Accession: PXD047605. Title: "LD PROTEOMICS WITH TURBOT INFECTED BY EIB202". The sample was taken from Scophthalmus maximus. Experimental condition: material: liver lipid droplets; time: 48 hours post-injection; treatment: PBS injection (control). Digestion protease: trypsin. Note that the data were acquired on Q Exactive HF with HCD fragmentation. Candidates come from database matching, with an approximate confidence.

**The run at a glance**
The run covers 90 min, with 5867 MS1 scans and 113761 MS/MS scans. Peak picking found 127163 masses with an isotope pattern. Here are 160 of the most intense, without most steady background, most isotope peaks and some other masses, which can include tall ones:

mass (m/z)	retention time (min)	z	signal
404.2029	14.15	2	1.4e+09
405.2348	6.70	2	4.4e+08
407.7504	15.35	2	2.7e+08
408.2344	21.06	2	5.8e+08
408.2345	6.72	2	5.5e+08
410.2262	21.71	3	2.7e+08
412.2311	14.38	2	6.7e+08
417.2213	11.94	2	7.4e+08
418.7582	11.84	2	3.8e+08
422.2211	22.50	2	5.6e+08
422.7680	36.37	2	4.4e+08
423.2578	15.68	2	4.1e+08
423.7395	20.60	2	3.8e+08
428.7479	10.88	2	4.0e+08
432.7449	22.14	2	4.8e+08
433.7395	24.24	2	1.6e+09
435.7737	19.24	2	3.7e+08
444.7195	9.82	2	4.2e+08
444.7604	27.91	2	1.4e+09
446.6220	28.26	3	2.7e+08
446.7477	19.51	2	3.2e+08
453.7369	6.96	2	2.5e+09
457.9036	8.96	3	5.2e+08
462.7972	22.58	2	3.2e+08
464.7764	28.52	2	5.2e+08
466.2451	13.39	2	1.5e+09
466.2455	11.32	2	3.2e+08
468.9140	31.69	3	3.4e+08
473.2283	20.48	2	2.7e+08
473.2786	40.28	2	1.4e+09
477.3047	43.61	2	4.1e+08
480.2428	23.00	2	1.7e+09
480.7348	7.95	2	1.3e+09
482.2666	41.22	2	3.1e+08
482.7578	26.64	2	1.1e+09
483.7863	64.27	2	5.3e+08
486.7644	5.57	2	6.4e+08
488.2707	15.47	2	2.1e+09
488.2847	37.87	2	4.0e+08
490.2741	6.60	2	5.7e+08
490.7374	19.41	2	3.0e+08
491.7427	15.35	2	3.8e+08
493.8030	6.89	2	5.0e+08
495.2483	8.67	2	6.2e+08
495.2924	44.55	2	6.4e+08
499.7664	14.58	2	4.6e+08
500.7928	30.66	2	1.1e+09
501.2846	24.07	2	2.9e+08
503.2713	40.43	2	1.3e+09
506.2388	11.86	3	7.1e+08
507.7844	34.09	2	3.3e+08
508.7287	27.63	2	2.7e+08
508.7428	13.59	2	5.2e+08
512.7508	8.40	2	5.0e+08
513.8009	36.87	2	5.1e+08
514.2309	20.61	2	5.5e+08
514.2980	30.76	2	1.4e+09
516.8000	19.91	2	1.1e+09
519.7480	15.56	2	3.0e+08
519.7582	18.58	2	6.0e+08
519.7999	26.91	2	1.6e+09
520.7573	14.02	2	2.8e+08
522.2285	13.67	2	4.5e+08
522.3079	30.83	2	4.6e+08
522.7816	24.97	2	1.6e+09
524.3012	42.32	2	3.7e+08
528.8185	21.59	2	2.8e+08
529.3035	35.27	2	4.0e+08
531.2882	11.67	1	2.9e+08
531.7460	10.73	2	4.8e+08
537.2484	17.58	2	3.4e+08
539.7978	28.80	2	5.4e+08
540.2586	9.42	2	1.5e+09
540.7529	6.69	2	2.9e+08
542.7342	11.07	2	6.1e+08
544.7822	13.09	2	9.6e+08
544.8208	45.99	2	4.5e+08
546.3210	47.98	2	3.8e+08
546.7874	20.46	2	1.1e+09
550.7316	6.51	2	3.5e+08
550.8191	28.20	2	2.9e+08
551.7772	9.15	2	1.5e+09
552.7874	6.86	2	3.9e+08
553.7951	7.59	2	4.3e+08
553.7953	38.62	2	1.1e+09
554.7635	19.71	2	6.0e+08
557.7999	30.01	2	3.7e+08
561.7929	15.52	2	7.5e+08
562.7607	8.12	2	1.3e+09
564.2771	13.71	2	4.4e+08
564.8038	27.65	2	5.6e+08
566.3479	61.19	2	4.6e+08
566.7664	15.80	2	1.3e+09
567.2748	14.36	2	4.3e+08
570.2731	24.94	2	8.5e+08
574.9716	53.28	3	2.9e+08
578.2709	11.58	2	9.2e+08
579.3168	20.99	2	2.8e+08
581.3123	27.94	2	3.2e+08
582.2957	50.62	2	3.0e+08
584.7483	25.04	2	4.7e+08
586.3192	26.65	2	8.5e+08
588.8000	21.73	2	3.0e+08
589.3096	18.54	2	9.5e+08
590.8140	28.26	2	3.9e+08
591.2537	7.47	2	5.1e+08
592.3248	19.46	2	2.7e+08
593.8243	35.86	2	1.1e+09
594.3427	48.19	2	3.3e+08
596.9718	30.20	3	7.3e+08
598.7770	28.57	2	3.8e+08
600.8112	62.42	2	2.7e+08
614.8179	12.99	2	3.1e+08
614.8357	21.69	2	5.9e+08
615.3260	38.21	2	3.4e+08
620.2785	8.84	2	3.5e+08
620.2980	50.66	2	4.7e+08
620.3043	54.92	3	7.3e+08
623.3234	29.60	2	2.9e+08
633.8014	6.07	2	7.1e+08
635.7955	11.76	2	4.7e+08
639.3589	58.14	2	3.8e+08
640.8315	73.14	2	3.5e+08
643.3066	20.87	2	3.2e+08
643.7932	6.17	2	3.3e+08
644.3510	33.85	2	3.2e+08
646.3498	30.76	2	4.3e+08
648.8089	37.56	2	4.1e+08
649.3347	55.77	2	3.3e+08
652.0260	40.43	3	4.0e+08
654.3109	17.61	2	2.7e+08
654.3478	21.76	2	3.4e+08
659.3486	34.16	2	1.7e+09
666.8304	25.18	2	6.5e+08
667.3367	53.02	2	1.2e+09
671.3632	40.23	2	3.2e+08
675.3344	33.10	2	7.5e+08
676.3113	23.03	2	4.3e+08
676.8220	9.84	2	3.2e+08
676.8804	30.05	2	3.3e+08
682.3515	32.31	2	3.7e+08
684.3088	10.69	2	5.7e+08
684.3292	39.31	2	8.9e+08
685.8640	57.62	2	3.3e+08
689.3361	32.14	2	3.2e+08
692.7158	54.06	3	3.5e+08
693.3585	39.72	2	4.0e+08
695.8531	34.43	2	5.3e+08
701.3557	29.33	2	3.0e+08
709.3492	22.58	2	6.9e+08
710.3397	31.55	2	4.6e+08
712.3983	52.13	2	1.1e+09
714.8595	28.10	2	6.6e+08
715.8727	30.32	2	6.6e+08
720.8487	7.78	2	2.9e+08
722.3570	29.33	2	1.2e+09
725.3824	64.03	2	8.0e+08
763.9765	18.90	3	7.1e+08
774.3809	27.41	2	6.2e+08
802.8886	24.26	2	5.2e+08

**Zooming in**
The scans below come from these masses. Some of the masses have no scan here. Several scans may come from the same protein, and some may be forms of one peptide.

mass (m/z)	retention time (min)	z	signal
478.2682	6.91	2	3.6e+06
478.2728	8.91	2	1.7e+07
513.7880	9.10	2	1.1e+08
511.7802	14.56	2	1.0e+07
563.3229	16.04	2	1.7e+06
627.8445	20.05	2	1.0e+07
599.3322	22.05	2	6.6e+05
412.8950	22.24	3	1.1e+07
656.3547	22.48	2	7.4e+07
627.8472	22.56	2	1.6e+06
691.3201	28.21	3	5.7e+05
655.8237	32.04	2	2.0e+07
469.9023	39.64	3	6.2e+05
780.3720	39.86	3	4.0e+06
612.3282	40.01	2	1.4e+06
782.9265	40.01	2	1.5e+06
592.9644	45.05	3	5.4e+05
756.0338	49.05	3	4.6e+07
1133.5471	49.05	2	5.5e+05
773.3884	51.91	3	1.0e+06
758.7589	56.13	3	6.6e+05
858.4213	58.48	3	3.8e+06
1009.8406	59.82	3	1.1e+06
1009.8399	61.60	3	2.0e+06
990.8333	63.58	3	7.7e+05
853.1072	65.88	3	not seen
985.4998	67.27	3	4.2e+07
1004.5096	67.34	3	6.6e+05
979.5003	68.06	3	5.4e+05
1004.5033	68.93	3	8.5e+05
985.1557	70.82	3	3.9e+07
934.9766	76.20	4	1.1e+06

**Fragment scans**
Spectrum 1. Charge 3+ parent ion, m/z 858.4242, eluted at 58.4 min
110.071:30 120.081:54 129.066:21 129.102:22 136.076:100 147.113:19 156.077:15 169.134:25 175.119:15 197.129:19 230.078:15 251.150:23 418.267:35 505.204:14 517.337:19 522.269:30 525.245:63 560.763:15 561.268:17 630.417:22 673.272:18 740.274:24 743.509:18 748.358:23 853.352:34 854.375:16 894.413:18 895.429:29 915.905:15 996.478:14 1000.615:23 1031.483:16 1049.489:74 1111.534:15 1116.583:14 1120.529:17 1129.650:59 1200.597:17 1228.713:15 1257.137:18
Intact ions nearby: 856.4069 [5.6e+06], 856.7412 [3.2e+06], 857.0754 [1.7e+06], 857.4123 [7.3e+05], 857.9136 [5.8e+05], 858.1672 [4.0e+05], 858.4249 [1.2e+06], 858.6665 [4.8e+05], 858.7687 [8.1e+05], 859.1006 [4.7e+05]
Peak labels:
110.071 imm. H
120.081 imm. F
129.102 y1-H2O
147.113 y1
251.150 b2
418.267 y4
517.337 y5
522.269 b5
630.417 y6
743.509 y7
748.358 b7
895.429 b8
915.905 b16++
996.478 b9
1000.615 y9
1120.529 b20-NH3++
1129.650 y10
1228.713 y11
Suggested sequence: IHAEAPEFTDM[+15.9949]SVEQEILVTGIK
ID confidence: probable
Also possible: none found
Source protein: ATP synthase subunit beta (atp5f1b, A0A8D3C1A9)

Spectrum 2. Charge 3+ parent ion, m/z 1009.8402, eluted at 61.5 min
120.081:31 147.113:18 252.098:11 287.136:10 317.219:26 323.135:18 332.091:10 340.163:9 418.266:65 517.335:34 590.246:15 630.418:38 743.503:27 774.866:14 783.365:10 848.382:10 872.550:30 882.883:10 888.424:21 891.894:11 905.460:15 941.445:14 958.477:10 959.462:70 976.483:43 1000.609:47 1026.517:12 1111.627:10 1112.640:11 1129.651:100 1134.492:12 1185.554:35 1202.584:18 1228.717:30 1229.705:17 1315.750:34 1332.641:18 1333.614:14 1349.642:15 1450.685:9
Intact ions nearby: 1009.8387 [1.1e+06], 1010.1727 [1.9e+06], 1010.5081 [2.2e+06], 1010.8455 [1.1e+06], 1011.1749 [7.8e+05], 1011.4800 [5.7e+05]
Against scan 1, this peptide measures about 454.25 Da heavier. The peaks in common include that scan's y1, y4, y5, y6, y7, y9, y10 and y11. Moved by the same mass: that scan's b7 to 1202.584 (b11 here).
Peak labels:
120.081 imm. F
147.113 y1
287.136 b2
317.219 y3
340.163 b3-H2O
418.266 y4
517.335 y5
590.246 internal PEFTD
630.418 y6
743.503 y7
783.365 b14++
848.382 b15-NH3++
872.550 y8
888.424 b8-NH3
891.894 b16-NH3++
905.460 b8
958.477 b9-H2O
959.462 b9-NH3
976.483 b9
1000.609 y9
1026.517 y18++
1111.627 y10-H2O
1129.651 y10
1134.492 b20-NH3++
1185.554 b11-NH3
1202.584 b11
1228.717 y11
1315.750 y12
1332.641 b12-NH3
1349.642 b12
1450.685 b13
Suggested sequence: [+57.0215]-QTAPIHAEAPEFTDM[+15.9949]SVEQEILVTGIK
ID confidence: uncertain
Also possible: none found
Source protein: ATP synthase subunit beta (atp5f1b, A0A8D3C1A9), if the peptide is right

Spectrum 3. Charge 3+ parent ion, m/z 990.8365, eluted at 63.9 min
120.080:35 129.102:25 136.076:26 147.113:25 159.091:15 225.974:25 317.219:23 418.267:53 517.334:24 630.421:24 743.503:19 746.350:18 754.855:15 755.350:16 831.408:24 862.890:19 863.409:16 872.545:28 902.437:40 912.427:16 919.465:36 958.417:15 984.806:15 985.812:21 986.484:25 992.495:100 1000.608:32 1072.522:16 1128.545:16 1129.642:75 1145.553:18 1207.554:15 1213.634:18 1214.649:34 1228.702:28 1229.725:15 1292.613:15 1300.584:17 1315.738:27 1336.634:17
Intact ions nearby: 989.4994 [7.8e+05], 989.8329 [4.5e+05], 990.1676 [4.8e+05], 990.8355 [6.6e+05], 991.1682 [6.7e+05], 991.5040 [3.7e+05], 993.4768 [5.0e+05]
Relative to scan 1, the neutral mass is about 397.24 Da heavier. Shared peaks include that scan's y1, y4, y5, y6, y7, y9, y10 and y11.
Peak labels:
120.080 imm. F
129.102 y1-H2O
147.113 y1
317.219 y3
418.267 y4
517.334 y5
630.421 y6
743.503 y7
746.350 b14-NH3++
754.855 b14++
755.350 b14++ iso1
831.408 b8-NH3
862.890 b16-H2O++
872.545 y8
902.437 b9-NH3
912.427 b17-H2O++
919.465 b9
1000.608 y9
1128.545 b11-NH3
1129.642 y10
1145.553 b11
1228.702 y11
1292.613 b12
1315.738 y12
Suggested sequence: QTAPIHAEAPEFTDM[+15.9949]SVEQEILVTGIK
ID confidence: probable
Also possible: none found
Source protein: ATP synthase subunit beta (atp5f1b, A0A8D3C1A9)

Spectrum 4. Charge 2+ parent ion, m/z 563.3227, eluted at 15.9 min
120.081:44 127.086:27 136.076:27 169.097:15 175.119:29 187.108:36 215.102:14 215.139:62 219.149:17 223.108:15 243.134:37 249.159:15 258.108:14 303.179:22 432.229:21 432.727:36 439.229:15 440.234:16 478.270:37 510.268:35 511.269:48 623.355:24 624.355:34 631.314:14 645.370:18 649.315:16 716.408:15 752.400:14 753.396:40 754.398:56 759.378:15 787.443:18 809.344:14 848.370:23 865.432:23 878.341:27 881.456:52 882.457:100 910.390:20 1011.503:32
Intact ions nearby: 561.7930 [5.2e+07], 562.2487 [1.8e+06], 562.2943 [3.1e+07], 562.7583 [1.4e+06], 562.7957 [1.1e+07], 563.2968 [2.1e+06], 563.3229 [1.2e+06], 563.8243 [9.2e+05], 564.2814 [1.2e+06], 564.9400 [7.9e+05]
Peak labels:
175.119 y1
478.270 y11++
623.355 b8
645.370 y7
716.408 y8
787.443 y9
Suggested sequence: VAPAAAAAVATGR
ID confidence: probable
Also possible: none found
Source protein: ATP synthase subunit beta (atp5f1b, A0A8D3C1A9)

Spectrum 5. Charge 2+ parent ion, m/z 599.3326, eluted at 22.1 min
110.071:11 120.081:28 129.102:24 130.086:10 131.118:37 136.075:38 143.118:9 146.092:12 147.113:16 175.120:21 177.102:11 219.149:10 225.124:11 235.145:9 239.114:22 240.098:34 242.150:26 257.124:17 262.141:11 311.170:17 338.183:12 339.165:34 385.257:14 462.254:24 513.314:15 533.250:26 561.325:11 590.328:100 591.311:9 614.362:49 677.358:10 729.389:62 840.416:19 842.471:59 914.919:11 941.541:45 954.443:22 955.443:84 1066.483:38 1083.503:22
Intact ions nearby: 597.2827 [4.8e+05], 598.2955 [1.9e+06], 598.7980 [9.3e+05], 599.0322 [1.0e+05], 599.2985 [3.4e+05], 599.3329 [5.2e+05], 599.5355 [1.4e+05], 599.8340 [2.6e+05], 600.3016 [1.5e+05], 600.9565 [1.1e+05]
Peak labels:
175.120 y1
239.114 b2-H2O
240.098 b2-NH3
257.124 b2
338.183 b3-H2O
339.165 b3-NH3
385.257 y3
513.314 y5
590.328 precursor-H2O++
614.362 y6
729.389 y7
842.471 y8
941.541 y9
Suggested sequence: QQVLDTGAPIR
ID confidence: secure
Also possible: none found
Source protein: ATP synthase subunit beta (atp5f1b, A0A8D3C1A9)

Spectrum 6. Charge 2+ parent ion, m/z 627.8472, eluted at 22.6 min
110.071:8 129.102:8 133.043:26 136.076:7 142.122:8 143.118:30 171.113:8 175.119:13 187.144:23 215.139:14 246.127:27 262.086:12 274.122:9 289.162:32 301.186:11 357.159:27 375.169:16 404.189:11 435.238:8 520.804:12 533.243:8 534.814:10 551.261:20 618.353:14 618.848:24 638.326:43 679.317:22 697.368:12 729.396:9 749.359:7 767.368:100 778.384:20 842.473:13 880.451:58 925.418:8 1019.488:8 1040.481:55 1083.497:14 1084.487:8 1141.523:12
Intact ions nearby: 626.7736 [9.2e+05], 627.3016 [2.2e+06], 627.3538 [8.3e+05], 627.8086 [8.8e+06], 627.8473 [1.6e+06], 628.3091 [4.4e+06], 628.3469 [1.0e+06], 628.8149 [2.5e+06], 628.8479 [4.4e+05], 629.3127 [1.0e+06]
Compared with scan 5, this peptide measures about 57.03 Da heavier. Shared peaks include scan 5's y1, y7 and y8.
Peak labels:
175.119 y1
618.848 precursor-H2O++
729.396 y7
842.473 y8
Suggested sequence: GQQVLDTGAPIR
ID confidence: probable
Also possible: none found
Source protein: ATP synthase subunit beta (atp5f1b, A0A8D3C1A9)
Probably mixed in: LTC[+57.0215]IESTQFR (2+), giving b2 215.139, b3 375.169, y5 638.326, y6 767.368, y7 880.451, y8 1040.481, y9 1141.523

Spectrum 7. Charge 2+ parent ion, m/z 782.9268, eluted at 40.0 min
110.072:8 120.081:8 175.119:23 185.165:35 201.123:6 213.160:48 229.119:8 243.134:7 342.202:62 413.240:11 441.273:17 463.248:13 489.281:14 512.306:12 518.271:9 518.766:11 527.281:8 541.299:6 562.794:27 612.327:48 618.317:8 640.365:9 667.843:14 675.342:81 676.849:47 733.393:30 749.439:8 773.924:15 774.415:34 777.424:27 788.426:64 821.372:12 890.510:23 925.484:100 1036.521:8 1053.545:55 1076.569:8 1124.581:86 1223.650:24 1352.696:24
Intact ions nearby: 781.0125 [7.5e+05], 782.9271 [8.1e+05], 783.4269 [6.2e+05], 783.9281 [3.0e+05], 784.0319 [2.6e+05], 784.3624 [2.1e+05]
Peak labels:
110.072 imm. H
175.119 y1
185.165 a2
201.123 internal TV
213.160 b2
229.119 internal EV
243.134 internal LE
342.202 b3
413.240 internal LEVA
441.273 b4
463.248 y8++
489.281 y4
512.306 b5
518.271 y9-H2O++
518.766 y9-NH3++
527.281 y9++
562.794 y10++
612.327 y11++
618.317 y5
640.365 b6
667.843 y12-H2O++
675.342 y6
676.849 y12++
733.393 y13++
773.924 precursor-H2O++
774.415 precursor-NH3++
777.424 b7
788.426 y7
890.510 b8
925.484 y8
1036.521 y9-NH3
1053.545 y9
1076.569 b10
1124.581 y10
1223.650 y11
1352.696 y12
Suggested sequence: VLEVAQHLGENTVR
ID confidence: secure
Also possible: none found
Source protein: ATP synthase subunit beta (atp5f1b, A0A8D3C1A9)

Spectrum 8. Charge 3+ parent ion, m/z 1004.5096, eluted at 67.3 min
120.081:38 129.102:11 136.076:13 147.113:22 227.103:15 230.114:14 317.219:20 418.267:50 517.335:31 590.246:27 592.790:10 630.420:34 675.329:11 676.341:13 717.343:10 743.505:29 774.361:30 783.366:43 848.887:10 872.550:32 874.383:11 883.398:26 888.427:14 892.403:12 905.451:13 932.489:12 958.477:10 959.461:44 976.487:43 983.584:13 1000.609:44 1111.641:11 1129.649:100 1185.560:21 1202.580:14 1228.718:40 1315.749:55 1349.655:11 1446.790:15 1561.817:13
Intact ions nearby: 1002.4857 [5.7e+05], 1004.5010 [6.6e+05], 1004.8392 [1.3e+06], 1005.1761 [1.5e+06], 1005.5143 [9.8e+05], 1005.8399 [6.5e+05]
Against scan 3, this peptide measures about 41.02 Da heavier. Recurring here: that scan's y5, y6, y7, y8, y9, y10, y11 and y12.
Peak labels:
120.081 imm. F
129.102 y1-H2O
147.113 y1
227.103 internal PE
230.114 b2
317.219 y3
418.267 y4
517.335 y5
590.246 internal PEFTD
592.790 b11-H2O++
630.420 y6
675.329 b12++
676.341 internal PIH[+57.0215]AEA
717.343 b13-NH3++
743.505 y7
774.361 b14-H2O++
783.366 b14++
848.887 b15++
872.550 y8
883.398 b16-H2O++
888.427 b8-NH3
892.403 b16++
905.451 b8
958.477 b9-H2O
959.461 b9-NH3
976.487 b9
983.584 y9-NH3
1000.609 y9
1111.641 y10-H2O
1129.649 y10
1185.560 b11-NH3
1202.580 b11
1228.718 y11
1315.749 y12
1349.655 b12
1446.790 y13
1561.817 y14
Suggested sequence: QTAPIH[+57.0215]AEAPEFTDMSVEQEILVTGIK
ID confidence: uncertain
Also possible: QTAPIHAE[+57.0215]APEFTDMSVEQEILVTGIK, outside chance
The fragments leave the site open.
Source protein: ATP synthase subunit beta (atp5f1b, A0A8D3C1A9), if the peptide is right

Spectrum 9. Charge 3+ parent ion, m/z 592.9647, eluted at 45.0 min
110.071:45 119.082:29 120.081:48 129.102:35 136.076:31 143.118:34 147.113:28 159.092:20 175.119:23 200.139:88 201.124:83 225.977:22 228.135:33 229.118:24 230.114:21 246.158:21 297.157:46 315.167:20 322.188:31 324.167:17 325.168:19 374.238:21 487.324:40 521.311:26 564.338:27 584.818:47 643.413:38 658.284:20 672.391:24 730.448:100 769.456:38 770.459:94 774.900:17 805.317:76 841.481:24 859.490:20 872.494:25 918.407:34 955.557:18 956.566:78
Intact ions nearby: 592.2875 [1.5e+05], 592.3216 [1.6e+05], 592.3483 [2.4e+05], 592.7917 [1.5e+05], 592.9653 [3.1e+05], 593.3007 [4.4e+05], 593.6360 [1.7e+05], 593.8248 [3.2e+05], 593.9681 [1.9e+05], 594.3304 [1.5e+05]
Peak labels:
110.071 imm. H
129.102 y1-H2O
136.076 imm. Y
147.113 y1
200.139 internal IN-CO
201.124 a2
228.135 internal IN
229.118 b2
374.238 y3
487.324 y4
643.413 y6
658.284 b5
730.448 y7
774.900 y13++
805.317 b6
841.481 y8-H2O
859.490 y8
918.407 b7
955.557 y9-NH3
Suggested sequence: DLYHEM[+15.9949]IESGVINLK
ID confidence: secure
Also possible: none found
Source protein: ATP synthase subunit beta (atp5f1b, A0A8D3C1A9)

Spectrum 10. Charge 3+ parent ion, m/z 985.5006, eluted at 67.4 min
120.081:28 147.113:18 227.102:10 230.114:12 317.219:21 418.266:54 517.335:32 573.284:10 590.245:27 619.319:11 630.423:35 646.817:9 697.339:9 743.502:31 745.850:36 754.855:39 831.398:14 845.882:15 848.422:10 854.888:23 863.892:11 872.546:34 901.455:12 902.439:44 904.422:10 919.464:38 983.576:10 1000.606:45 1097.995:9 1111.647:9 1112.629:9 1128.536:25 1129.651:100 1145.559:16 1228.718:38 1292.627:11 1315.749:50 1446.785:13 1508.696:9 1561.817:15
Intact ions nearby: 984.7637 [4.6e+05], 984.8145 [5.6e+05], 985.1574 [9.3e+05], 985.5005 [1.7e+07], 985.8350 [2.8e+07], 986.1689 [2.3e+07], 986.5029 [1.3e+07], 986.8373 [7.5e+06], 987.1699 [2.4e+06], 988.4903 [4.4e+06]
Compared with scan 3, the neutral mass is about 16.01 Da lighter. Recurring here: scan 3's y5, y6, y7, y8, y9, y10, y11 and y12.
Peak labels:
120.081 imm. F
147.113 y1
227.102 internal PE
230.114 b2
317.219 y3
418.266 y4
517.335 y5
573.284 b11++
590.245 internal PEFTD
619.319 internal PIHAEA
630.423 y6
646.817 b12++
697.339 b13++
743.502 y7
745.850 b14-H2O++
754.855 b14++
831.398 b8-NH3
848.422 b8
854.888 b16-H2O++
863.892 b16++
872.546 y8
901.455 b9-H2O
902.439 b9-NH3
904.422 b17-H2O++
919.464 b9
983.576 y9-NH3
1000.606 y9
1111.647 y10-H2O
1112.629 y10-NH3
1128.536 b11-NH3
1129.651 y10
1145.559 b11
1228.718 y11
1292.627 b12
1315.749 y12
1446.785 y13
1508.696 b14
1561.817 y14
Suggested sequence: QTAPIHAEAPEFTDMSVEQEILVTGIK
ID confidence: secure
Also possible: none found
Source protein: ATP synthase subunit beta (atp5f1b, A0A8D3C1A9)

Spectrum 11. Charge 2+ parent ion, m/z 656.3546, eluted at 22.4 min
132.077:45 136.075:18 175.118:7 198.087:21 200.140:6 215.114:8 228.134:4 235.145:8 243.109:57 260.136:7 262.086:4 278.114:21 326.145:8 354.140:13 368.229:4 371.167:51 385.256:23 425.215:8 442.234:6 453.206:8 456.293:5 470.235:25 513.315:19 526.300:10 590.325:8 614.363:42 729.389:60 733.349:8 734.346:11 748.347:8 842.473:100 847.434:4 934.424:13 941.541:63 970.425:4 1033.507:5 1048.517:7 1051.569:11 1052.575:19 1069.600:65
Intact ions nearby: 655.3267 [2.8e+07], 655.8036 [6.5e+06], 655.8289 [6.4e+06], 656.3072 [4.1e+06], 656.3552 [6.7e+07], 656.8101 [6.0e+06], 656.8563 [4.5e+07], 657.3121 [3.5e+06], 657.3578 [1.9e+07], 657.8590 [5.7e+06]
Relative to scan 6, this peptide measures about 57.01 Da heavier. The peaks in common include scan 6's y1, y7 and y8.
Peak labels:
175.118 y1
200.140 internal QV-CO
215.114 a2
228.134 internal QV
243.109 b2
354.140 b3-NH3
368.229 y3-NH3
371.167 b3
385.256 y3
453.206 b4-NH3
456.293 y4
470.235 b4
513.315 y5
526.300 y10-H2O++
590.325 y11-H2O++
614.363 y6
729.389 y7
842.473 y8
941.541 y9
1052.575 y10-NH3
1069.600 y10
Suggested sequence: [+57.0215]-GQQVLDTGAPIR
ID confidence: favoured
Also possible: none found
Source protein: ATP synthase subunit beta (atp5f1b, A0A8D3C1A9), if the peptide is right

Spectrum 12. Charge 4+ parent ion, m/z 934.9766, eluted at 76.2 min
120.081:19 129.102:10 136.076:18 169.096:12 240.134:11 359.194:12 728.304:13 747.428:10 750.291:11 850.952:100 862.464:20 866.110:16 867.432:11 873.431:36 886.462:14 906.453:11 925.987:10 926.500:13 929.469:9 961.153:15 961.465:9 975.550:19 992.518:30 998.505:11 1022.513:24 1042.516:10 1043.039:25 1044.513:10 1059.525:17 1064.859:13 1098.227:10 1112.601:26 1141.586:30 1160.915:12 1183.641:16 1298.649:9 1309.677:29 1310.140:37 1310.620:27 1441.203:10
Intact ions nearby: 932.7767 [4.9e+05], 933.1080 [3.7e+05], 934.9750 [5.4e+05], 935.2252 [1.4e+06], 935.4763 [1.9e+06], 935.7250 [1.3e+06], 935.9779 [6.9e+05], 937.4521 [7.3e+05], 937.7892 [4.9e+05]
Peak labels: none
Suggested sequence: unknown

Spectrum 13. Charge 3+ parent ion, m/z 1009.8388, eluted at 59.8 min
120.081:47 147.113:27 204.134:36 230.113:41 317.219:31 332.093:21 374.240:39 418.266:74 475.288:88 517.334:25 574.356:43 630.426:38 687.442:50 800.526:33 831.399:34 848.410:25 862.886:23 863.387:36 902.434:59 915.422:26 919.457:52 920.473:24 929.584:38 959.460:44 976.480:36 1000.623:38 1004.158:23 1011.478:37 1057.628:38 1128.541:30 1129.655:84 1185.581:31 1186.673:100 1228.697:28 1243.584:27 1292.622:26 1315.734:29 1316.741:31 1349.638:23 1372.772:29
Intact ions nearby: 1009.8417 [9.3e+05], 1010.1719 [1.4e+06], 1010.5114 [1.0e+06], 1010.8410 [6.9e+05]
Peak labels: none
Suggested sequence: no peptide assigned

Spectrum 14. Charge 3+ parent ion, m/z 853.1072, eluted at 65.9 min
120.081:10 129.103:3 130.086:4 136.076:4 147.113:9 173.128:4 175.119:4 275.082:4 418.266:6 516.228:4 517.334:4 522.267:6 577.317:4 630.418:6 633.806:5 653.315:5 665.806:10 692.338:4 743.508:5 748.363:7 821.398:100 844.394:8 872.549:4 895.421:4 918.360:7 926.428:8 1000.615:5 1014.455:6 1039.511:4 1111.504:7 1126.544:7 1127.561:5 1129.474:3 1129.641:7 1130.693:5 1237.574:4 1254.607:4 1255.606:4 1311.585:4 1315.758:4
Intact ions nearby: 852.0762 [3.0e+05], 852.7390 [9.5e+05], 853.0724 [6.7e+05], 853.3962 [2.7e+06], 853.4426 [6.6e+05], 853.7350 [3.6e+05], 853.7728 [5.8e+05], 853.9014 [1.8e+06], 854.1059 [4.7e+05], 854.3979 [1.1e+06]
Compared with scan 1, the neutral mass is about 15.95 Da lighter. The peaks in common include that scan's b8, y1, y4, y5, y6, y7, y9 and y10.
Peak labels:
120.081 imm. F
129.103 y1-H2O
130.086 y1-NH3
147.113 y1
418.266 y4
517.334 y5
522.267 b5
630.418 y6
743.508 y7
748.363 b7
872.549 y8
895.421 b8
1000.615 y9
1111.504 b10
1129.641 y10
1315.758 y12
Suggested sequence: IHAEAPEFTDMSVEQEILVTGIK
ID confidence: probable
Also possible: none found
Source protein: ATP synthase subunit beta (atp5f1b, A0A8D3C1A9)

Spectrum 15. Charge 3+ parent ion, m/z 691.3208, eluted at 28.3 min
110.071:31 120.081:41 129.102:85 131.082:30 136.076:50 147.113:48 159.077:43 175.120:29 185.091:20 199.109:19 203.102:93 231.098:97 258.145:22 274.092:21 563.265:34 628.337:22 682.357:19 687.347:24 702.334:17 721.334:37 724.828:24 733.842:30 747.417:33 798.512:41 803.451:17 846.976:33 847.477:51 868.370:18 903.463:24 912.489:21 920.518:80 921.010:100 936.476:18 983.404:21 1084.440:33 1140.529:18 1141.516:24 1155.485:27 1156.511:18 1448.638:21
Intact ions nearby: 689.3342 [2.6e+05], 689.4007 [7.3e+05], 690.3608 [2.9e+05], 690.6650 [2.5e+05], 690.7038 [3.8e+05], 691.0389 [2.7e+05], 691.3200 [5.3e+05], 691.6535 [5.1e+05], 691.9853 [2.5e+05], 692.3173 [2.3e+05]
Peak labels:
131.082 a2
136.076 imm. Y
159.077 b2
175.120 y1
258.145 b3
563.265 y4
721.334 y6
724.828 y13-H2O++
733.842 y13++
868.370 y7
983.404 y8
1084.440 y9
1155.485 y10
1448.638 y13-H2O
Suggested sequence: SAVGYQPTLATDM[+15.9949]GTMQER
ID confidence: secure
Also possible: none found
Source protein: ATP synthase subunit beta (atp5f1b, A0A8D3C1A9)

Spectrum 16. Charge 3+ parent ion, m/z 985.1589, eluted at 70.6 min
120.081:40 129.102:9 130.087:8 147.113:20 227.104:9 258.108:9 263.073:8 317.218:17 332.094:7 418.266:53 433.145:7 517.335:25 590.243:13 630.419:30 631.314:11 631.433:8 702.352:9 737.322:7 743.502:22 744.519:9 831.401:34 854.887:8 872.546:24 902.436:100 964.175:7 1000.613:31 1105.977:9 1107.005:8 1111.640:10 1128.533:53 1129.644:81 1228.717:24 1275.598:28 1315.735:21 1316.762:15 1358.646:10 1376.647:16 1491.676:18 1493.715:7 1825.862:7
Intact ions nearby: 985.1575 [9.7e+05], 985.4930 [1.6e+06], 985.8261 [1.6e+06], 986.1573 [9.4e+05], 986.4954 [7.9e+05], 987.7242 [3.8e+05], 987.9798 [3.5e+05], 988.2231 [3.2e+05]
Relative to scan 3, this peptide measures about 17.03 Da lighter. The peaks in common include scan 3's y5, y6, y7, y8, y9, y10, y11 and y12. Moved by the same mass: scan 3's b9 to 902.436, b11 to 1128.533, b12 to 1275.598.
Peak labels:
120.081 imm. F
129.102 y1-H2O
130.087 y1-NH3
147.113 y1
227.104 internal PE
258.108 internal EQ
317.218 y3
418.266 y4
517.335 y5
590.243 internal PEFTD
630.419 y6
631.314 b6
702.352 b7
743.502 y7
831.401 b8
872.546 y8
902.436 b9
1000.613 y9
1105.977 b20++
1111.640 y10-H2O
1128.533 b11
1129.644 y10
1228.717 y11
1275.598 b12
1315.735 y12
1358.646 b13-H2O
1376.647 b13
1491.676 b14
Suggested sequence: [-17.0265]-QTAPIHAEAPEFTDM[+15.9949]SVEQEILVTGIK
ID confidence: secure
Also possible: none found
Source protein: ATP synthase subunit beta (atp5f1b, A0A8D3C1A9)

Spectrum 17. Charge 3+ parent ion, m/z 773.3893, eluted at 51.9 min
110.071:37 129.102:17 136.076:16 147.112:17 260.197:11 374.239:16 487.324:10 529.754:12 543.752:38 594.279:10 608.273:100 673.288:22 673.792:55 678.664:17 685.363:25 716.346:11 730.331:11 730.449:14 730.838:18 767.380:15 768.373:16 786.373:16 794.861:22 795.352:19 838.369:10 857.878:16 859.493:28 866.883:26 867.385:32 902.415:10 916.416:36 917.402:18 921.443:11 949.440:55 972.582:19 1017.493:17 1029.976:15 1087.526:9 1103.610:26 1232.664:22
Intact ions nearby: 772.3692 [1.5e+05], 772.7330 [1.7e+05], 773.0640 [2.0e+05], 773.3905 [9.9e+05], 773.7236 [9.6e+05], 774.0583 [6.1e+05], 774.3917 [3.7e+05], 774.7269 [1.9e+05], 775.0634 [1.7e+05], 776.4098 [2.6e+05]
Against scan 9, the neutral mass is about 541.27 Da heavier. Shared peaks include scan 9's y1, y3, y4, y7 and y8.
Peak labels:
110.071 imm. H
129.102 y1-H2O
136.076 imm. Y
147.112 y1
260.197 y2
374.239 y3
487.324 y4
543.752 b9++
608.273 b10++
673.288 b6
673.792 b11++
685.363 y12++
730.331 b12++
730.449 y7
730.838 b12++ iso1
767.380 precursor-H2O+++
768.373 b7-H2O
786.373 b7
794.861 b13++
838.369 b14++
857.878 b15-H2O++
859.493 y8
866.883 b15++
867.385 b15++ iso1
916.416 b16++
921.443 a8
949.440 b8
972.582 y9
1029.976 b18++
1103.610 y10
1232.664 y11
Suggested sequence: TREGNDLYHEMIESGVINLK
ID confidence: secure
Also possible: none found
Source protein: ATP synthase subunit beta (atp5f1b, A0A8D3C1A9)

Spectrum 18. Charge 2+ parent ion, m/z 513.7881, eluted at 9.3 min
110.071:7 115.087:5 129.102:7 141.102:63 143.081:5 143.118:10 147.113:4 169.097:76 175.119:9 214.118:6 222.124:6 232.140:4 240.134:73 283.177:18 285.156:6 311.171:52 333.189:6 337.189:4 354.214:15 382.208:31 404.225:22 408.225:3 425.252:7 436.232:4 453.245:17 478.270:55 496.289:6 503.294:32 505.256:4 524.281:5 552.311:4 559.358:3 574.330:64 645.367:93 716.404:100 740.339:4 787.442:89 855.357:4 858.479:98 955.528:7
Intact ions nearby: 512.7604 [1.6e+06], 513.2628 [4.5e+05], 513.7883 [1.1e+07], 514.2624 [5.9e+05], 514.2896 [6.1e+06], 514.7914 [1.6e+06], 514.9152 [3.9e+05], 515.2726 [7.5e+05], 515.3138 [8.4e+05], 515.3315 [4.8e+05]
Relative to scan 4, the neutral mass is about 99.07 Da lighter. Shared peaks include scan 4's y1, y7, y8, y9 and y11++. Moved by the same mass: scan 4's b8 to 524.281 (b7 here).
Peak labels:
115.087 internal AA-CO
141.102 a2
143.081 internal AA
169.097 b2
175.119 y1
214.118 internal AAA
222.124 b3-H2O
232.140 y2
240.134 b3
283.177 a4
285.156 internal AAAA
311.171 b4
333.189 y3
354.214 a5
382.208 b5
404.225 y4
425.252 a6
453.245 b6
478.270 y11++
496.289 a7
503.294 y5
524.281 b7
574.330 y6
645.367 y7
716.404 y8
787.442 y9
858.479 y10
955.528 y11
Suggested sequence: APAAAAAVATGR
ID confidence: secure
Also possible: none found
Source protein: ATP synthase subunit beta (atp5f1b, A0A8D3C1A9)

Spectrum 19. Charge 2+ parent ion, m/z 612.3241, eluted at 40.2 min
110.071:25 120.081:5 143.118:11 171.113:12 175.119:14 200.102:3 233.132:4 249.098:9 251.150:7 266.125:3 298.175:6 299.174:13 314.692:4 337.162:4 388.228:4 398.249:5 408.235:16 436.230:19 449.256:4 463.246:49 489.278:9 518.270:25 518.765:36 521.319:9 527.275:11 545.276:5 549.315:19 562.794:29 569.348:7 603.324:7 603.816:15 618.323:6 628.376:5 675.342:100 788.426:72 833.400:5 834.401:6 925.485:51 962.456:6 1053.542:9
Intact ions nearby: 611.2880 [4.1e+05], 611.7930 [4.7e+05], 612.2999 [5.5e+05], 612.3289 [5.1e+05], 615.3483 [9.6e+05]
Against scan 7, this peptide measures about 341.21 Da lighter. The two peak together, so the shorter may have broken off the longer in the ion source. Recurring here: scan 7's y5, y6, y7, y8, y8++, y9, y9++ and y10++. Moved by the same mass: scan 7's b8 to 549.315 (b5 here).
Peak labels:
110.071 imm. H
143.118 a2
171.113 b2
175.119 y1
200.102 internal AQ
251.150 internal HL
266.125 internal QH
299.174 b3
337.162 internal AQH
408.235 a4
436.230 b4
463.246 y8++
489.278 y4
518.270 y9-H2O++
518.765 y9-NH3++
521.319 a5
527.275 y9++
549.315 b5
562.794 y10++
603.324 precursor-H2O++
603.816 precursor-NH3++
618.323 y5
675.342 y6
788.426 y7
925.485 y8
1053.542 y9
Suggested sequence: VAQHLGENTVR
ID confidence: probable
Also possible: none found
Source protein: ATP synthase subunit beta (atp5f1b, A0A8D3C1A9)

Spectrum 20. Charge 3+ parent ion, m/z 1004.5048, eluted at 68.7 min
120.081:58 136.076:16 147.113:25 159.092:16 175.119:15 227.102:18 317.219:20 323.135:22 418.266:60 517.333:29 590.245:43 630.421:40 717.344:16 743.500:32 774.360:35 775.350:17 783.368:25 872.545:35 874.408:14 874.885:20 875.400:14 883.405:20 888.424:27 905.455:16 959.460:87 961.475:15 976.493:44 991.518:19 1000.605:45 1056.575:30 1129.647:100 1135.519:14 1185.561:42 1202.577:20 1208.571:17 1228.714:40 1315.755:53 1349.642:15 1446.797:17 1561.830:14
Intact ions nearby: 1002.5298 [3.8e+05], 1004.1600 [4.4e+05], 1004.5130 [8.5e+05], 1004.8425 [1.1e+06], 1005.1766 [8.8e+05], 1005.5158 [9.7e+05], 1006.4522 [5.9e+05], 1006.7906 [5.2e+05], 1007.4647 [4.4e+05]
Peak labels:
120.081 imm. F
147.113 y1
227.102 internal PE
317.219 y3
418.266 y4
517.333 y5
590.245 internal PEFTD
630.421 y6
717.344 b13-NH3++
743.500 y7
774.360 b14-H2O++
783.368 b14++
872.545 y8
883.405 b16-H2O++
888.424 b8-NH3
905.455 b8
959.460 b9-NH3
961.475 y17-NH3++
976.493 b9
1000.605 y9
1129.647 y10
1185.561 b11-NH3
1202.577 b11
1228.714 y11
1315.755 y12
1349.642 b12
1446.797 y13
1561.830 y14
Suggested sequence: QTAPIH[+57.0215]AEAPEFTDMSVEQEILVTGIK
ID confidence: uncertain
Also possible: QTAPIHAE[+57.0215]APEFTDMSVEQEILVTGIK, outside chance
The fragments leave the site open.
Source protein: ATP synthase subunit beta (atp5f1b, A0A8D3C1A9), if the peptide is right

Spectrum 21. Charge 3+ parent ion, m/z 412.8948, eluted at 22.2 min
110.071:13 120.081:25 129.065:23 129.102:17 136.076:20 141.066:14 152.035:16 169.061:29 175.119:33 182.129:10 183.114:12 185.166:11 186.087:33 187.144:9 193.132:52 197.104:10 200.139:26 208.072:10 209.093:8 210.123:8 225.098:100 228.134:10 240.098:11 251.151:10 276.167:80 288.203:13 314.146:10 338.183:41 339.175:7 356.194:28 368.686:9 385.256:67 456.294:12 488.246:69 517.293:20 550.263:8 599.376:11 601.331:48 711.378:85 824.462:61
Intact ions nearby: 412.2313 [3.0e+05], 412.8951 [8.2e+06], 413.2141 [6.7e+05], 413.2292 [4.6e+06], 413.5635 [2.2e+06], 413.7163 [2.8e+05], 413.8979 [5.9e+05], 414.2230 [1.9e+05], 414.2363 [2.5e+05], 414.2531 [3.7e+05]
Compared with scan 6, this peptide measures about 18.02 Da lighter. The peaks in common include scan 6's y1. Moved by the same mass: scan 6's y7 to 711.378, y8 to 824.462.
Peak labels:
129.065 internal GA
141.066 internal T[-18.0106]G
169.061 b2-NH3
175.119 y1
186.087 b2
193.132 y3++
200.139 internal QV-CO
228.134 internal QV
288.203 y2
314.146 b3
356.194 y7++
385.256 y3
456.294 y4
517.293 y10-H2O++
711.378 y7
824.462 y8
Suggested sequence: GQQVLDT[-18.0106]GAPIR
ID confidence: uncertain
Also possible: GQQVLD[-18.0106]TGAPIR, outside chance
The fragments leave the site open.
Source protein: ATP synthase subunit beta (atp5f1b, A0A8D3C1A9)

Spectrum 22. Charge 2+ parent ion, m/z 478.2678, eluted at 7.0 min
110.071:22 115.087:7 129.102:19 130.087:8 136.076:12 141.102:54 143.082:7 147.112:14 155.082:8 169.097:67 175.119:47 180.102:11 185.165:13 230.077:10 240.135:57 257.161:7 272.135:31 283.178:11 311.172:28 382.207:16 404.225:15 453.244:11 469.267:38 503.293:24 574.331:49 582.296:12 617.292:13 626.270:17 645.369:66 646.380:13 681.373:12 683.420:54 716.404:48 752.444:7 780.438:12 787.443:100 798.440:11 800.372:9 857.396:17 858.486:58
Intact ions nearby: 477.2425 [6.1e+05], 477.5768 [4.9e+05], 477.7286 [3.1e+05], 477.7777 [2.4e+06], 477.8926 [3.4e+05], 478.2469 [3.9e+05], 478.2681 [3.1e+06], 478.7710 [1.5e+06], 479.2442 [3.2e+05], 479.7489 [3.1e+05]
Against scan 18, the neutral mass is about 71.04 Da lighter. Shared peaks include scan 18's y1, y4, y5, y6, y7, y8, y9 and y10. Shifted by that mass: scan 18's b3 to 169.097 (b2 here), b4 to 240.135 (b3 here), b5 to 311.172 (b4 here), b6 to 382.207 (b5 here), b7 to 453.244 (b6 here).
Peak labels:
115.087 internal AA-CO
141.102 a2
143.082 internal AA
169.097 b2
175.119 y1
240.135 b3
283.178 a4
311.172 b4
382.207 b5
404.225 y4
453.244 b6
469.267 precursor-H2O++
503.293 y5
574.331 y6
645.369 y7
716.404 y8
787.443 y9
858.486 y10
Suggested sequence: PAAAAAVATGR
ID confidence: secure
Also possible: none found
Source protein: ATP synthase subunit beta (atp5f1b, A0A8D3C1A9)

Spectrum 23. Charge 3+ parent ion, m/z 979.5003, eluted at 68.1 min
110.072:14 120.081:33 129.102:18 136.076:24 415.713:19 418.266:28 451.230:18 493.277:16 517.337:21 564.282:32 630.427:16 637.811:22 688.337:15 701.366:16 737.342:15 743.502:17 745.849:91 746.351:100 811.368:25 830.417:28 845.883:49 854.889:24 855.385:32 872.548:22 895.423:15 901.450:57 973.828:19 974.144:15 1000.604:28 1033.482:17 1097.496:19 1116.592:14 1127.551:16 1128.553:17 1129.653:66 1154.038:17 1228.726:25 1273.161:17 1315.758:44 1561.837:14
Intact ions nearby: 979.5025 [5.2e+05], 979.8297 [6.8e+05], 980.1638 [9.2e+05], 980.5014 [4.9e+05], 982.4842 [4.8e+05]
Against scan 10, this peptide measures about 18.00 Da lighter. Shared peaks include scan 10's y6, y7, y8, y9, y10, y11, y12 and y14. Moved by the same mass, divided by the ion's charge: scan 10's b8 to 830.417, b9 to 901.450, b11 to 1127.551, b11++ to 564.282, b12++ to 637.811.
Peak labels:
110.072 imm. H
120.081 imm. F
129.102 y1-H2O
415.713 b8++
418.266 y4
451.230 b9++
493.277 b5
517.337 y5
564.282 b11++
630.427 y6
637.811 b12++
688.337 b13++
701.366 b7
737.342 b14-NH3++
743.502 y7
745.849 b14++
746.351 b14++ iso1
811.368 b15++
830.417 b8
845.883 b16-H2O++
854.889 b16++
855.385 b16++ iso1
872.548 y8
895.423 b17-H2O++
901.450 b9
973.828 precursor-NH3+++
1000.604 y9
1097.496 b20++
1127.551 b11
1128.553 b11 iso1
1129.653 y10
1154.038 b21++
1228.726 y11
1315.758 y12
1561.837 y14
Suggested sequence: QT[-18.0106]APIHAEAPEFTDMSVEQEILVTGIK
ID confidence: favoured
Also possible: QTAPIHAE[-18.0106]APEFTDMSVEQEILVTGIK, outside chance
The fragments leave the site open.
Source protein: ATP synthase subunit beta (atp5f1b, A0A8D3C1A9), if the peptide is right

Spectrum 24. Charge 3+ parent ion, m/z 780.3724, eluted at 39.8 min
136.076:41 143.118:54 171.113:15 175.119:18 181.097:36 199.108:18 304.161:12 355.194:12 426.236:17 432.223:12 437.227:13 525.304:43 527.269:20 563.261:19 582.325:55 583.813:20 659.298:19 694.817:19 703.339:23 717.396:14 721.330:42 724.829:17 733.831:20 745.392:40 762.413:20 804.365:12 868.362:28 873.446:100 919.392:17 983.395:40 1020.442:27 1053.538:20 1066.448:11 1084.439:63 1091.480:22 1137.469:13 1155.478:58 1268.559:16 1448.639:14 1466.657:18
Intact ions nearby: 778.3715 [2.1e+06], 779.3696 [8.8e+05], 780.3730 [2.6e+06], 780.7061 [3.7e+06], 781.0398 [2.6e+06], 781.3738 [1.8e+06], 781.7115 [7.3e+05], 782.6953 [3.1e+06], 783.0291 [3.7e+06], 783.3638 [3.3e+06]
Compared with scan 15, this peptide measures about 267.15 Da heavier. The peaks in common include scan 15's y1, y4, y6, y7, y8, y9, y10 and y13++. Shifted by that mass: that scan's b2 to 426.236 (b4 here), b3 to 525.304 (b5 here).
Peak labels:
136.076 imm. Y
143.118 a1
171.113 b1
175.119 y1
181.097 internal PT-H2O
199.108 internal PT
304.161 y2
355.194 b3
426.236 b4
432.223 y3
525.304 b5
563.261 y4
582.325 b6
717.396 a7
721.330 y6
724.829 y13-H2O++
733.831 y13++
745.392 b7
804.365 y7-CH4SO
868.362 y7
873.446 b8
919.392 y8-CH4SO
983.395 y8
1020.442 y9-CH4SO
1053.538 b10-H2O
1084.439 y9
1091.480 y10-CH4SO
1137.469 y10-H2O
1155.478 y10
1268.559 y11
1448.639 y13-H2O
1466.657 y13
Suggested sequence: [+57.0215]-IPSAVGYQPTLATDM[+15.9949]GTMQER
ID confidence: probable
Also possible: none found
Source protein: ATP synthase subunit beta (atp5f1b, A0A8D3C1A9)

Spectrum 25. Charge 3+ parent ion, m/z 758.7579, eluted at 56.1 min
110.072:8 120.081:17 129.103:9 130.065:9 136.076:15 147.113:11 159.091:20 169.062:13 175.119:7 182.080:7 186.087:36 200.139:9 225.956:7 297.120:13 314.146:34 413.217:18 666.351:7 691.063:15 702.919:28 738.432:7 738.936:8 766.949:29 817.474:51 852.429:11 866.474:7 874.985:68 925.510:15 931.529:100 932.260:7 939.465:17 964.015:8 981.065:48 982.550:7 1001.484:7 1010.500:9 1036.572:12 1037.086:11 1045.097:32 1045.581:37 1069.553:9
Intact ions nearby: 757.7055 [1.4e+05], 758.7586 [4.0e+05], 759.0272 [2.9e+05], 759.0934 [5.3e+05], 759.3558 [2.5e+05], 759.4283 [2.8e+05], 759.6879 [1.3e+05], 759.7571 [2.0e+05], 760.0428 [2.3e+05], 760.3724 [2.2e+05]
Peak labels:
169.062 b2-NH3
175.119 y1
186.087 b2
297.120 b3-NH3
314.146 b3
413.217 b4
702.919 y13++
738.432 y14++
738.936 y14++ iso1
766.949 y15++
817.474 y16++
852.429 b9-H2O
866.474 y17-NH3++
874.985 y17++
925.510 y9
931.529 y18++
981.065 y19++
1036.572 y20-NH3++
1045.097 y20++
Suggested sequence: GQQVLDTGAPIRIPVGPETLGR
ID confidence: probable
Also possible: none found
Source protein: ATP synthase subunit beta (atp5f1b, A0A8D3C1A9)

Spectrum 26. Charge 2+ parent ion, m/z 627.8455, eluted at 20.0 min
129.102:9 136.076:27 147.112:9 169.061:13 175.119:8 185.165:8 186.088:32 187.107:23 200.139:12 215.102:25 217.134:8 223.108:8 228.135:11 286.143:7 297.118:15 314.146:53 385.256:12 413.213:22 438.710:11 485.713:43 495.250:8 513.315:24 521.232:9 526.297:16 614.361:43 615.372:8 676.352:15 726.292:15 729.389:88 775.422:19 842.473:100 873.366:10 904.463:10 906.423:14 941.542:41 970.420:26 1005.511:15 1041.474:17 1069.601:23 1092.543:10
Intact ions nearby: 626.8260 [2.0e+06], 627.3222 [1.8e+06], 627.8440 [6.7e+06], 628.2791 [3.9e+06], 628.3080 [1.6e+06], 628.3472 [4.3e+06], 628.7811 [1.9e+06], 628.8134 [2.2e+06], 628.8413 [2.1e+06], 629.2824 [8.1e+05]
The same precursor as scan 6, but 3 min earlier. Recurring here: that scan's y1, y7 and y8.
Peak labels:
169.061 b2-NH3
175.119 y1
186.088 b2
200.139 internal QV-CO
228.135 internal QV
297.118 b3-NH3
314.146 b3
385.256 y3
413.213 b4
513.315 y5
526.297 b5
614.361 y6
729.389 y7
842.473 y8
941.542 y9
1069.601 y10
Suggested sequence: GQQVLDTGAPIR
ID confidence: secure
Also possible: none found
Source protein: ATP synthase subunit beta (atp5f1b, A0A8D3C1A9)
Probably mixed in: YSTEVSVDEVK (2+), giving y1 147.112, y6 676.352, y7 775.422, y8 904.463, y9 1005.511, y10 1092.543

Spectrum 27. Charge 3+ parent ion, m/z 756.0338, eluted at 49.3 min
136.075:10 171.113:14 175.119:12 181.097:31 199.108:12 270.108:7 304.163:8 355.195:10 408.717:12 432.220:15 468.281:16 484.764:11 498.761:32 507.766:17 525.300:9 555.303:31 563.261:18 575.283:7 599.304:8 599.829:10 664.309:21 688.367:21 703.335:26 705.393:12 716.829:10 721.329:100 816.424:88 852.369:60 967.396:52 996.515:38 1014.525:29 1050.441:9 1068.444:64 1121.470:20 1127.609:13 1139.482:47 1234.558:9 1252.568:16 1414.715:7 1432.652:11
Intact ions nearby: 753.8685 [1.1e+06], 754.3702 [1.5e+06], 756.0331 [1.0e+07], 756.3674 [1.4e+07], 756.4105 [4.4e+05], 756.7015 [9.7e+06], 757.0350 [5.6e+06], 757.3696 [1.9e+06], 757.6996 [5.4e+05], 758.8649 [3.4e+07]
Compared with scan 24, the neutral mass is about 73.02 Da lighter. Shared peaks include that scan's y1, y2, y3, y4 and y6.
Peak labels:
136.075 imm. Y
171.113 internal AV
175.119 y1
181.097 internal PT-H2O
199.108 internal PT
304.163 y2
355.195 internal PSAV
432.220 y3
468.281 b5
525.300 b6
563.261 y4
575.283 internal PSAVGY
599.304 internal PTLATD
664.309 y5
688.367 b7
716.829 y13-H2O++
721.329 y6
816.424 b8
852.369 y7
967.396 y8
996.515 b10-H2O
1014.525 b10
1050.441 y9-H2O
1068.444 y9
1121.470 y10-H2O
1127.609 b11
1139.482 y10
1234.558 y11-H2O
1252.568 y11
1414.715 b14
1432.652 y13-H2O
Suggested sequence: IPSAVGYQPTLATDMGTMQER
ID confidence: probable
Also possible: none found
Source protein: ATP synthase subunit beta (atp5f1b, A0A8D3C1A9)

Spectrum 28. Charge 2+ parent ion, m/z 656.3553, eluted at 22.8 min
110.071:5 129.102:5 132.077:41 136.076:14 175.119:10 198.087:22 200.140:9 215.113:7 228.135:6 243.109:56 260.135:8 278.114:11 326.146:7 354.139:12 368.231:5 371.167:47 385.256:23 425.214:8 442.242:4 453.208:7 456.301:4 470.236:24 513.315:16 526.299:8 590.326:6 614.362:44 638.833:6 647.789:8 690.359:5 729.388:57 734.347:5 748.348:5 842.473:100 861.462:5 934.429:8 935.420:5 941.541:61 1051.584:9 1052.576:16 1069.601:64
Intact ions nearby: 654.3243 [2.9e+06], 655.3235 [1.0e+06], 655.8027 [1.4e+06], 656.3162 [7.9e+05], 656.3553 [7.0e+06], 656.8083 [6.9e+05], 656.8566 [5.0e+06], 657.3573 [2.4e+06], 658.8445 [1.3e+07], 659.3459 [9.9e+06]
Compared with scan 6, the neutral mass is about 57.02 Da heavier. Recurring here: scan 6's y1, y7 and y8.
Peak labels:
175.119 y1
200.140 internal QV-CO
215.113 a2
228.135 internal QV
243.109 b2
354.139 b3-NH3
368.231 y3-NH3
371.167 b3
385.256 y3
442.242 a4
453.208 b4-NH3
470.236 b4
513.315 y5
526.299 y10-H2O++
590.326 y11-H2O++
614.362 y6
729.388 y7
842.473 y8
941.541 y9
1051.584 y10-H2O
1052.576 y10-NH3
1069.601 y10
Suggested sequence: [+57.0215]-GQQVLDTGAPIR
ID confidence: favoured
Also possible: none found
Source protein: ATP synthase subunit beta (atp5f1b, A0A8D3C1A9), if the peptide is right

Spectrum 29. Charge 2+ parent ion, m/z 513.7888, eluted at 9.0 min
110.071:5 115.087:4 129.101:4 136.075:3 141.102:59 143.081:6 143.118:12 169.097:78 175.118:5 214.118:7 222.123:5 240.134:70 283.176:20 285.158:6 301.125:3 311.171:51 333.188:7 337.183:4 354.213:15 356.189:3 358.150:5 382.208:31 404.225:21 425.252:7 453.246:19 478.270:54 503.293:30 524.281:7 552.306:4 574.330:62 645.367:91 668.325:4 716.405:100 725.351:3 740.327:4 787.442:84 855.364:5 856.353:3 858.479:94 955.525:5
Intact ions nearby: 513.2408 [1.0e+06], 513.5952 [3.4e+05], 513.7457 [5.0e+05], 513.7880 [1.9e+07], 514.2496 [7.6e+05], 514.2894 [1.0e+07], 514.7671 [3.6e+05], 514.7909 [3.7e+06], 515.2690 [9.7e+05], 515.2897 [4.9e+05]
The same precursor as scan 18 and at about the same time. Recurring here: scan 18's y5, y6, y7, y8, y9, y10, y11 and y11++.
Peak labels:
115.087 internal AA-CO
141.102 a2
143.081 internal AA
169.097 b2
175.118 y1
214.118 internal AAA
222.123 b3-H2O
240.134 b3
283.176 a4
285.158 internal AAAA
311.171 b4
333.188 y3
354.213 a5
382.208 b5
404.225 y4
425.252 a6
453.246 b6
478.270 y11++
503.293 y5
524.281 b7
574.330 y6
645.367 y7
716.405 y8
787.442 y9
858.479 y10
955.525 y11
Suggested sequence: APAAAAAVATGR
ID confidence: secure
Also possible: none found
Source protein: ATP synthase subunit beta (atp5f1b, A0A8D3C1A9)

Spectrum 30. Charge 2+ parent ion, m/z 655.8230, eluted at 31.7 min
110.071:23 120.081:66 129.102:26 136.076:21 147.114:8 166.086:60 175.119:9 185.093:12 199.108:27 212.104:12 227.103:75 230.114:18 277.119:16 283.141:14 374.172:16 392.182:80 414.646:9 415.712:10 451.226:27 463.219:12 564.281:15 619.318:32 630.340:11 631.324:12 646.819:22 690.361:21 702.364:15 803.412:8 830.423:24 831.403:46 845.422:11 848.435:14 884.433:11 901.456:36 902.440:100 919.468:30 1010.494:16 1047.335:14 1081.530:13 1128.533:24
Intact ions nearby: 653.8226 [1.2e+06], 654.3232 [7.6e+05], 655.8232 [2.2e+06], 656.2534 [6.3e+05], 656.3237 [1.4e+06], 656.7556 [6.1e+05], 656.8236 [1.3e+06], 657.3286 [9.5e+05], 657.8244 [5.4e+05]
Peak labels:
110.071 imm. H
120.081 imm. F
166.086 y1
199.108 internal PE-CO
212.104 b2-H2O
227.103 internal PE
230.114 b2
277.119 y2-H2O
283.141 b3-H2O
374.172 y3-H2O
392.182 y3
415.712 b8-H2O++
451.226 b9-H2O++
463.219 y4
564.281 b11-H2O++
619.318 internal PIHAEA
630.340 b6-H2O
631.324 b6-NH3
646.819 precursor-H2O++
702.364 b7-NH3
830.423 b8-H2O
831.403 b8-NH3
901.456 b9-H2O
902.440 b9-NH3
919.468 b9
1010.494 y9
1081.530 y10
1128.533 b11-NH3
Suggested sequence: QTAPIHAEAPEF
ID confidence: probable
Also possible: none found
Source protein: ATP synthase subunit beta (atp5f1b, A0A8D3C1A9)

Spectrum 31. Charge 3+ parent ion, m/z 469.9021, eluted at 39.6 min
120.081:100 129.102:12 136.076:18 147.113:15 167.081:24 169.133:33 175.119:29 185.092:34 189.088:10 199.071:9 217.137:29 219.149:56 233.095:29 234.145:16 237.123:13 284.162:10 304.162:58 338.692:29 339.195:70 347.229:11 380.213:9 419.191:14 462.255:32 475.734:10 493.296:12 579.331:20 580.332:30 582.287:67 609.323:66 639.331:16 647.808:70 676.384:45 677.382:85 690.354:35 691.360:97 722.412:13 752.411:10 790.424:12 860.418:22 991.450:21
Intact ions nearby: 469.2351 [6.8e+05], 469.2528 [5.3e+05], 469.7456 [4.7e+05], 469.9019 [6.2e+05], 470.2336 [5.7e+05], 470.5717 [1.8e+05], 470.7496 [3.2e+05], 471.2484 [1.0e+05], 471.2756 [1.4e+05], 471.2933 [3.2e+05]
Peak labels:
175.119 y1
217.137 a2
304.162 y2
419.191 y3
475.734 y8++
582.287 y10++
647.808 y11++
Suggested sequence: IMNVIGEPIDER, carrying a sodium ion in place of a proton (+21.982 Da) at an undetermined site
ID confidence: probable
Also possible: none found
Source protein: ATP synthase subunit beta (atp5f1b, A0A8D3C1A9)

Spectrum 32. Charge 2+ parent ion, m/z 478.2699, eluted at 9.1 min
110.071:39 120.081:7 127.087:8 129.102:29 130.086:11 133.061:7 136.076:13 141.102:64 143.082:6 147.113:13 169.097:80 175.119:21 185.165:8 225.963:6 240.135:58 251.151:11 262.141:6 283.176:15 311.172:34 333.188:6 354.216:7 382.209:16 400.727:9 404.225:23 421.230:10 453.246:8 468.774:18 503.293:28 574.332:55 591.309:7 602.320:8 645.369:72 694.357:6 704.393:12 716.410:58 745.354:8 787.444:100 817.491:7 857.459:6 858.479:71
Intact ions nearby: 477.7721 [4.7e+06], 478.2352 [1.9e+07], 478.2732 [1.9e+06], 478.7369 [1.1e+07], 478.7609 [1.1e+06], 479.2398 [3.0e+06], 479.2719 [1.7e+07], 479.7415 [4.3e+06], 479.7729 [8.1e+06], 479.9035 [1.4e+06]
The same precursor as scan 22, but 2 min later. Shared peaks include scan 22's y1, y4, y5, y6, y7, y8, y9 and y10.
Peak labels:
141.102 a2
143.082 internal AA
169.097 b2
175.119 y1
240.135 b3
283.176 a4
311.172 b4
333.188 y3
354.216 a5
382.209 b5
404.225 y4
421.230 y10-NH3++
453.246 b6
503.293 y5
574.332 y6
645.369 y7
716.410 y8
787.444 y9
858.479 y10
Suggested sequence: PAAAAAVATGR
ID confidence: secure
Also possible: none found
Source protein: ATP synthase subunit beta (atp5f1b, A0A8D3C1A9)

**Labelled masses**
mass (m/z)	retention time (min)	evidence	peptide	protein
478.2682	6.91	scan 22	PAAAAAVATGR	atp5f1b
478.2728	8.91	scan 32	PAAAAAVATGR	atp5f1b
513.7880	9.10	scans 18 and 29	APAAAAAVATGR	atp5f1b
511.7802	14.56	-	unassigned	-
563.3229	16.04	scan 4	VAPAAAAAVATGR	atp5f1b
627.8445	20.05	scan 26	GQQVLDTGAPIR	atp5f1b
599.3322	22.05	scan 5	QQVLDTGAPIR	atp5f1b
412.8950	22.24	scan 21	GQQVLDT[-18.0106]GAPIR (site uncertain)	atp5f1b
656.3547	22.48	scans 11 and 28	[+57.0215]-GQQVLDTGAPIR (uncertain)	atp5f1b, if the peptide is right
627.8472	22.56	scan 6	GQQVLDTGAPIR	atp5f1b
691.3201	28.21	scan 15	SAVGYQPTLATDM[+15.9949]GTMQER	atp5f1b
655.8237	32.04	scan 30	QTAPIHAEAPEF	atp5f1b
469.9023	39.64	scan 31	IMNVIGEPIDER with a sodium ion in place of a proton (+21.982 Da) (unlocalised)	atp5f1b
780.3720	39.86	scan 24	[+57.0215]-IPSAVGYQPTLATDM[+15.9949]GTMQER	atp5f1b
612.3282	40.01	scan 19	VAQHLGENTVR	atp5f1b
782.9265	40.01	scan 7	VLEVAQHLGENTVR	atp5f1b
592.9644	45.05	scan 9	DLYHEM[+15.9949]IESGVINLK	atp5f1b
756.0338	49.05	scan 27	IPSAVGYQPTLATDMGTMQER	atp5f1b
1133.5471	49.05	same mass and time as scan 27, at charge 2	IPSAVGYQPTLATDMGTMQER	atp5f1b
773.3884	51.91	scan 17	TREGNDLYHEMIESGVINLK	atp5f1b
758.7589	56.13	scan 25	GQQVLDTGAPIRIPVGPETLGR	atp5f1b
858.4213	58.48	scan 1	IHAEAPEFTDM[+15.9949]SVEQEILVTGIK	atp5f1b
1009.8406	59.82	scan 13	unassigned	-
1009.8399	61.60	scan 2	[+57.0215]-QTAPIHAEAPEFTDM[+15.9949]SVEQEILVTGIK (uncertain)	atp5f1b, if the peptide is right
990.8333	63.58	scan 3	QTAPIHAEAPEFTDM[+15.9949]SVEQEILVTGIK	atp5f1b
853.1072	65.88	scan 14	IHAEAPEFTDMSVEQEILVTGIK	atp5f1b
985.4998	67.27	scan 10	QTAPIHAEAPEFTDMSVEQEILVTGIK	atp5f1b
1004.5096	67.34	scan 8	QTAPIH[+57.0215]AEAPEFTDMSVEQEILVTGIK (uncertain)	atp5f1b, if the peptide is right
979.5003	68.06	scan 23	QT[-18.0106]APIHAEAPEFTDMSVEQEILVTGIK (uncertain)	atp5f1b, if the peptide is right
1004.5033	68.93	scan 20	QTAPIH[+57.0215]AEAPEFTDMSVEQEILVTGIK (only a guess)	atp5f1b, if the peptide is right
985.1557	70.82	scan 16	[-17.0265]-QTAPIHAEAPEFTDM[+15.9949]SVEQEILVTGIK	atp5f1b
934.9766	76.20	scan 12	unassigned	-

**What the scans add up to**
- Scans 1, 3, 4, 5, 6, 7, 9, 10, 14, 15, 16, 17, 18, 19, 21, 22, 24, 25, 26, 27, 29, 30, 31 and 32: 16 peptides of ATP synthase subunit beta (atp5f1b, A0A8D3C1A9). These scans cover residues 84-96, 130-143, 156-189, 196-222, 274-293 and 359-379 of its 562 residues. Scans 2, 8, 11, 20, 23 and 28 may belong here too.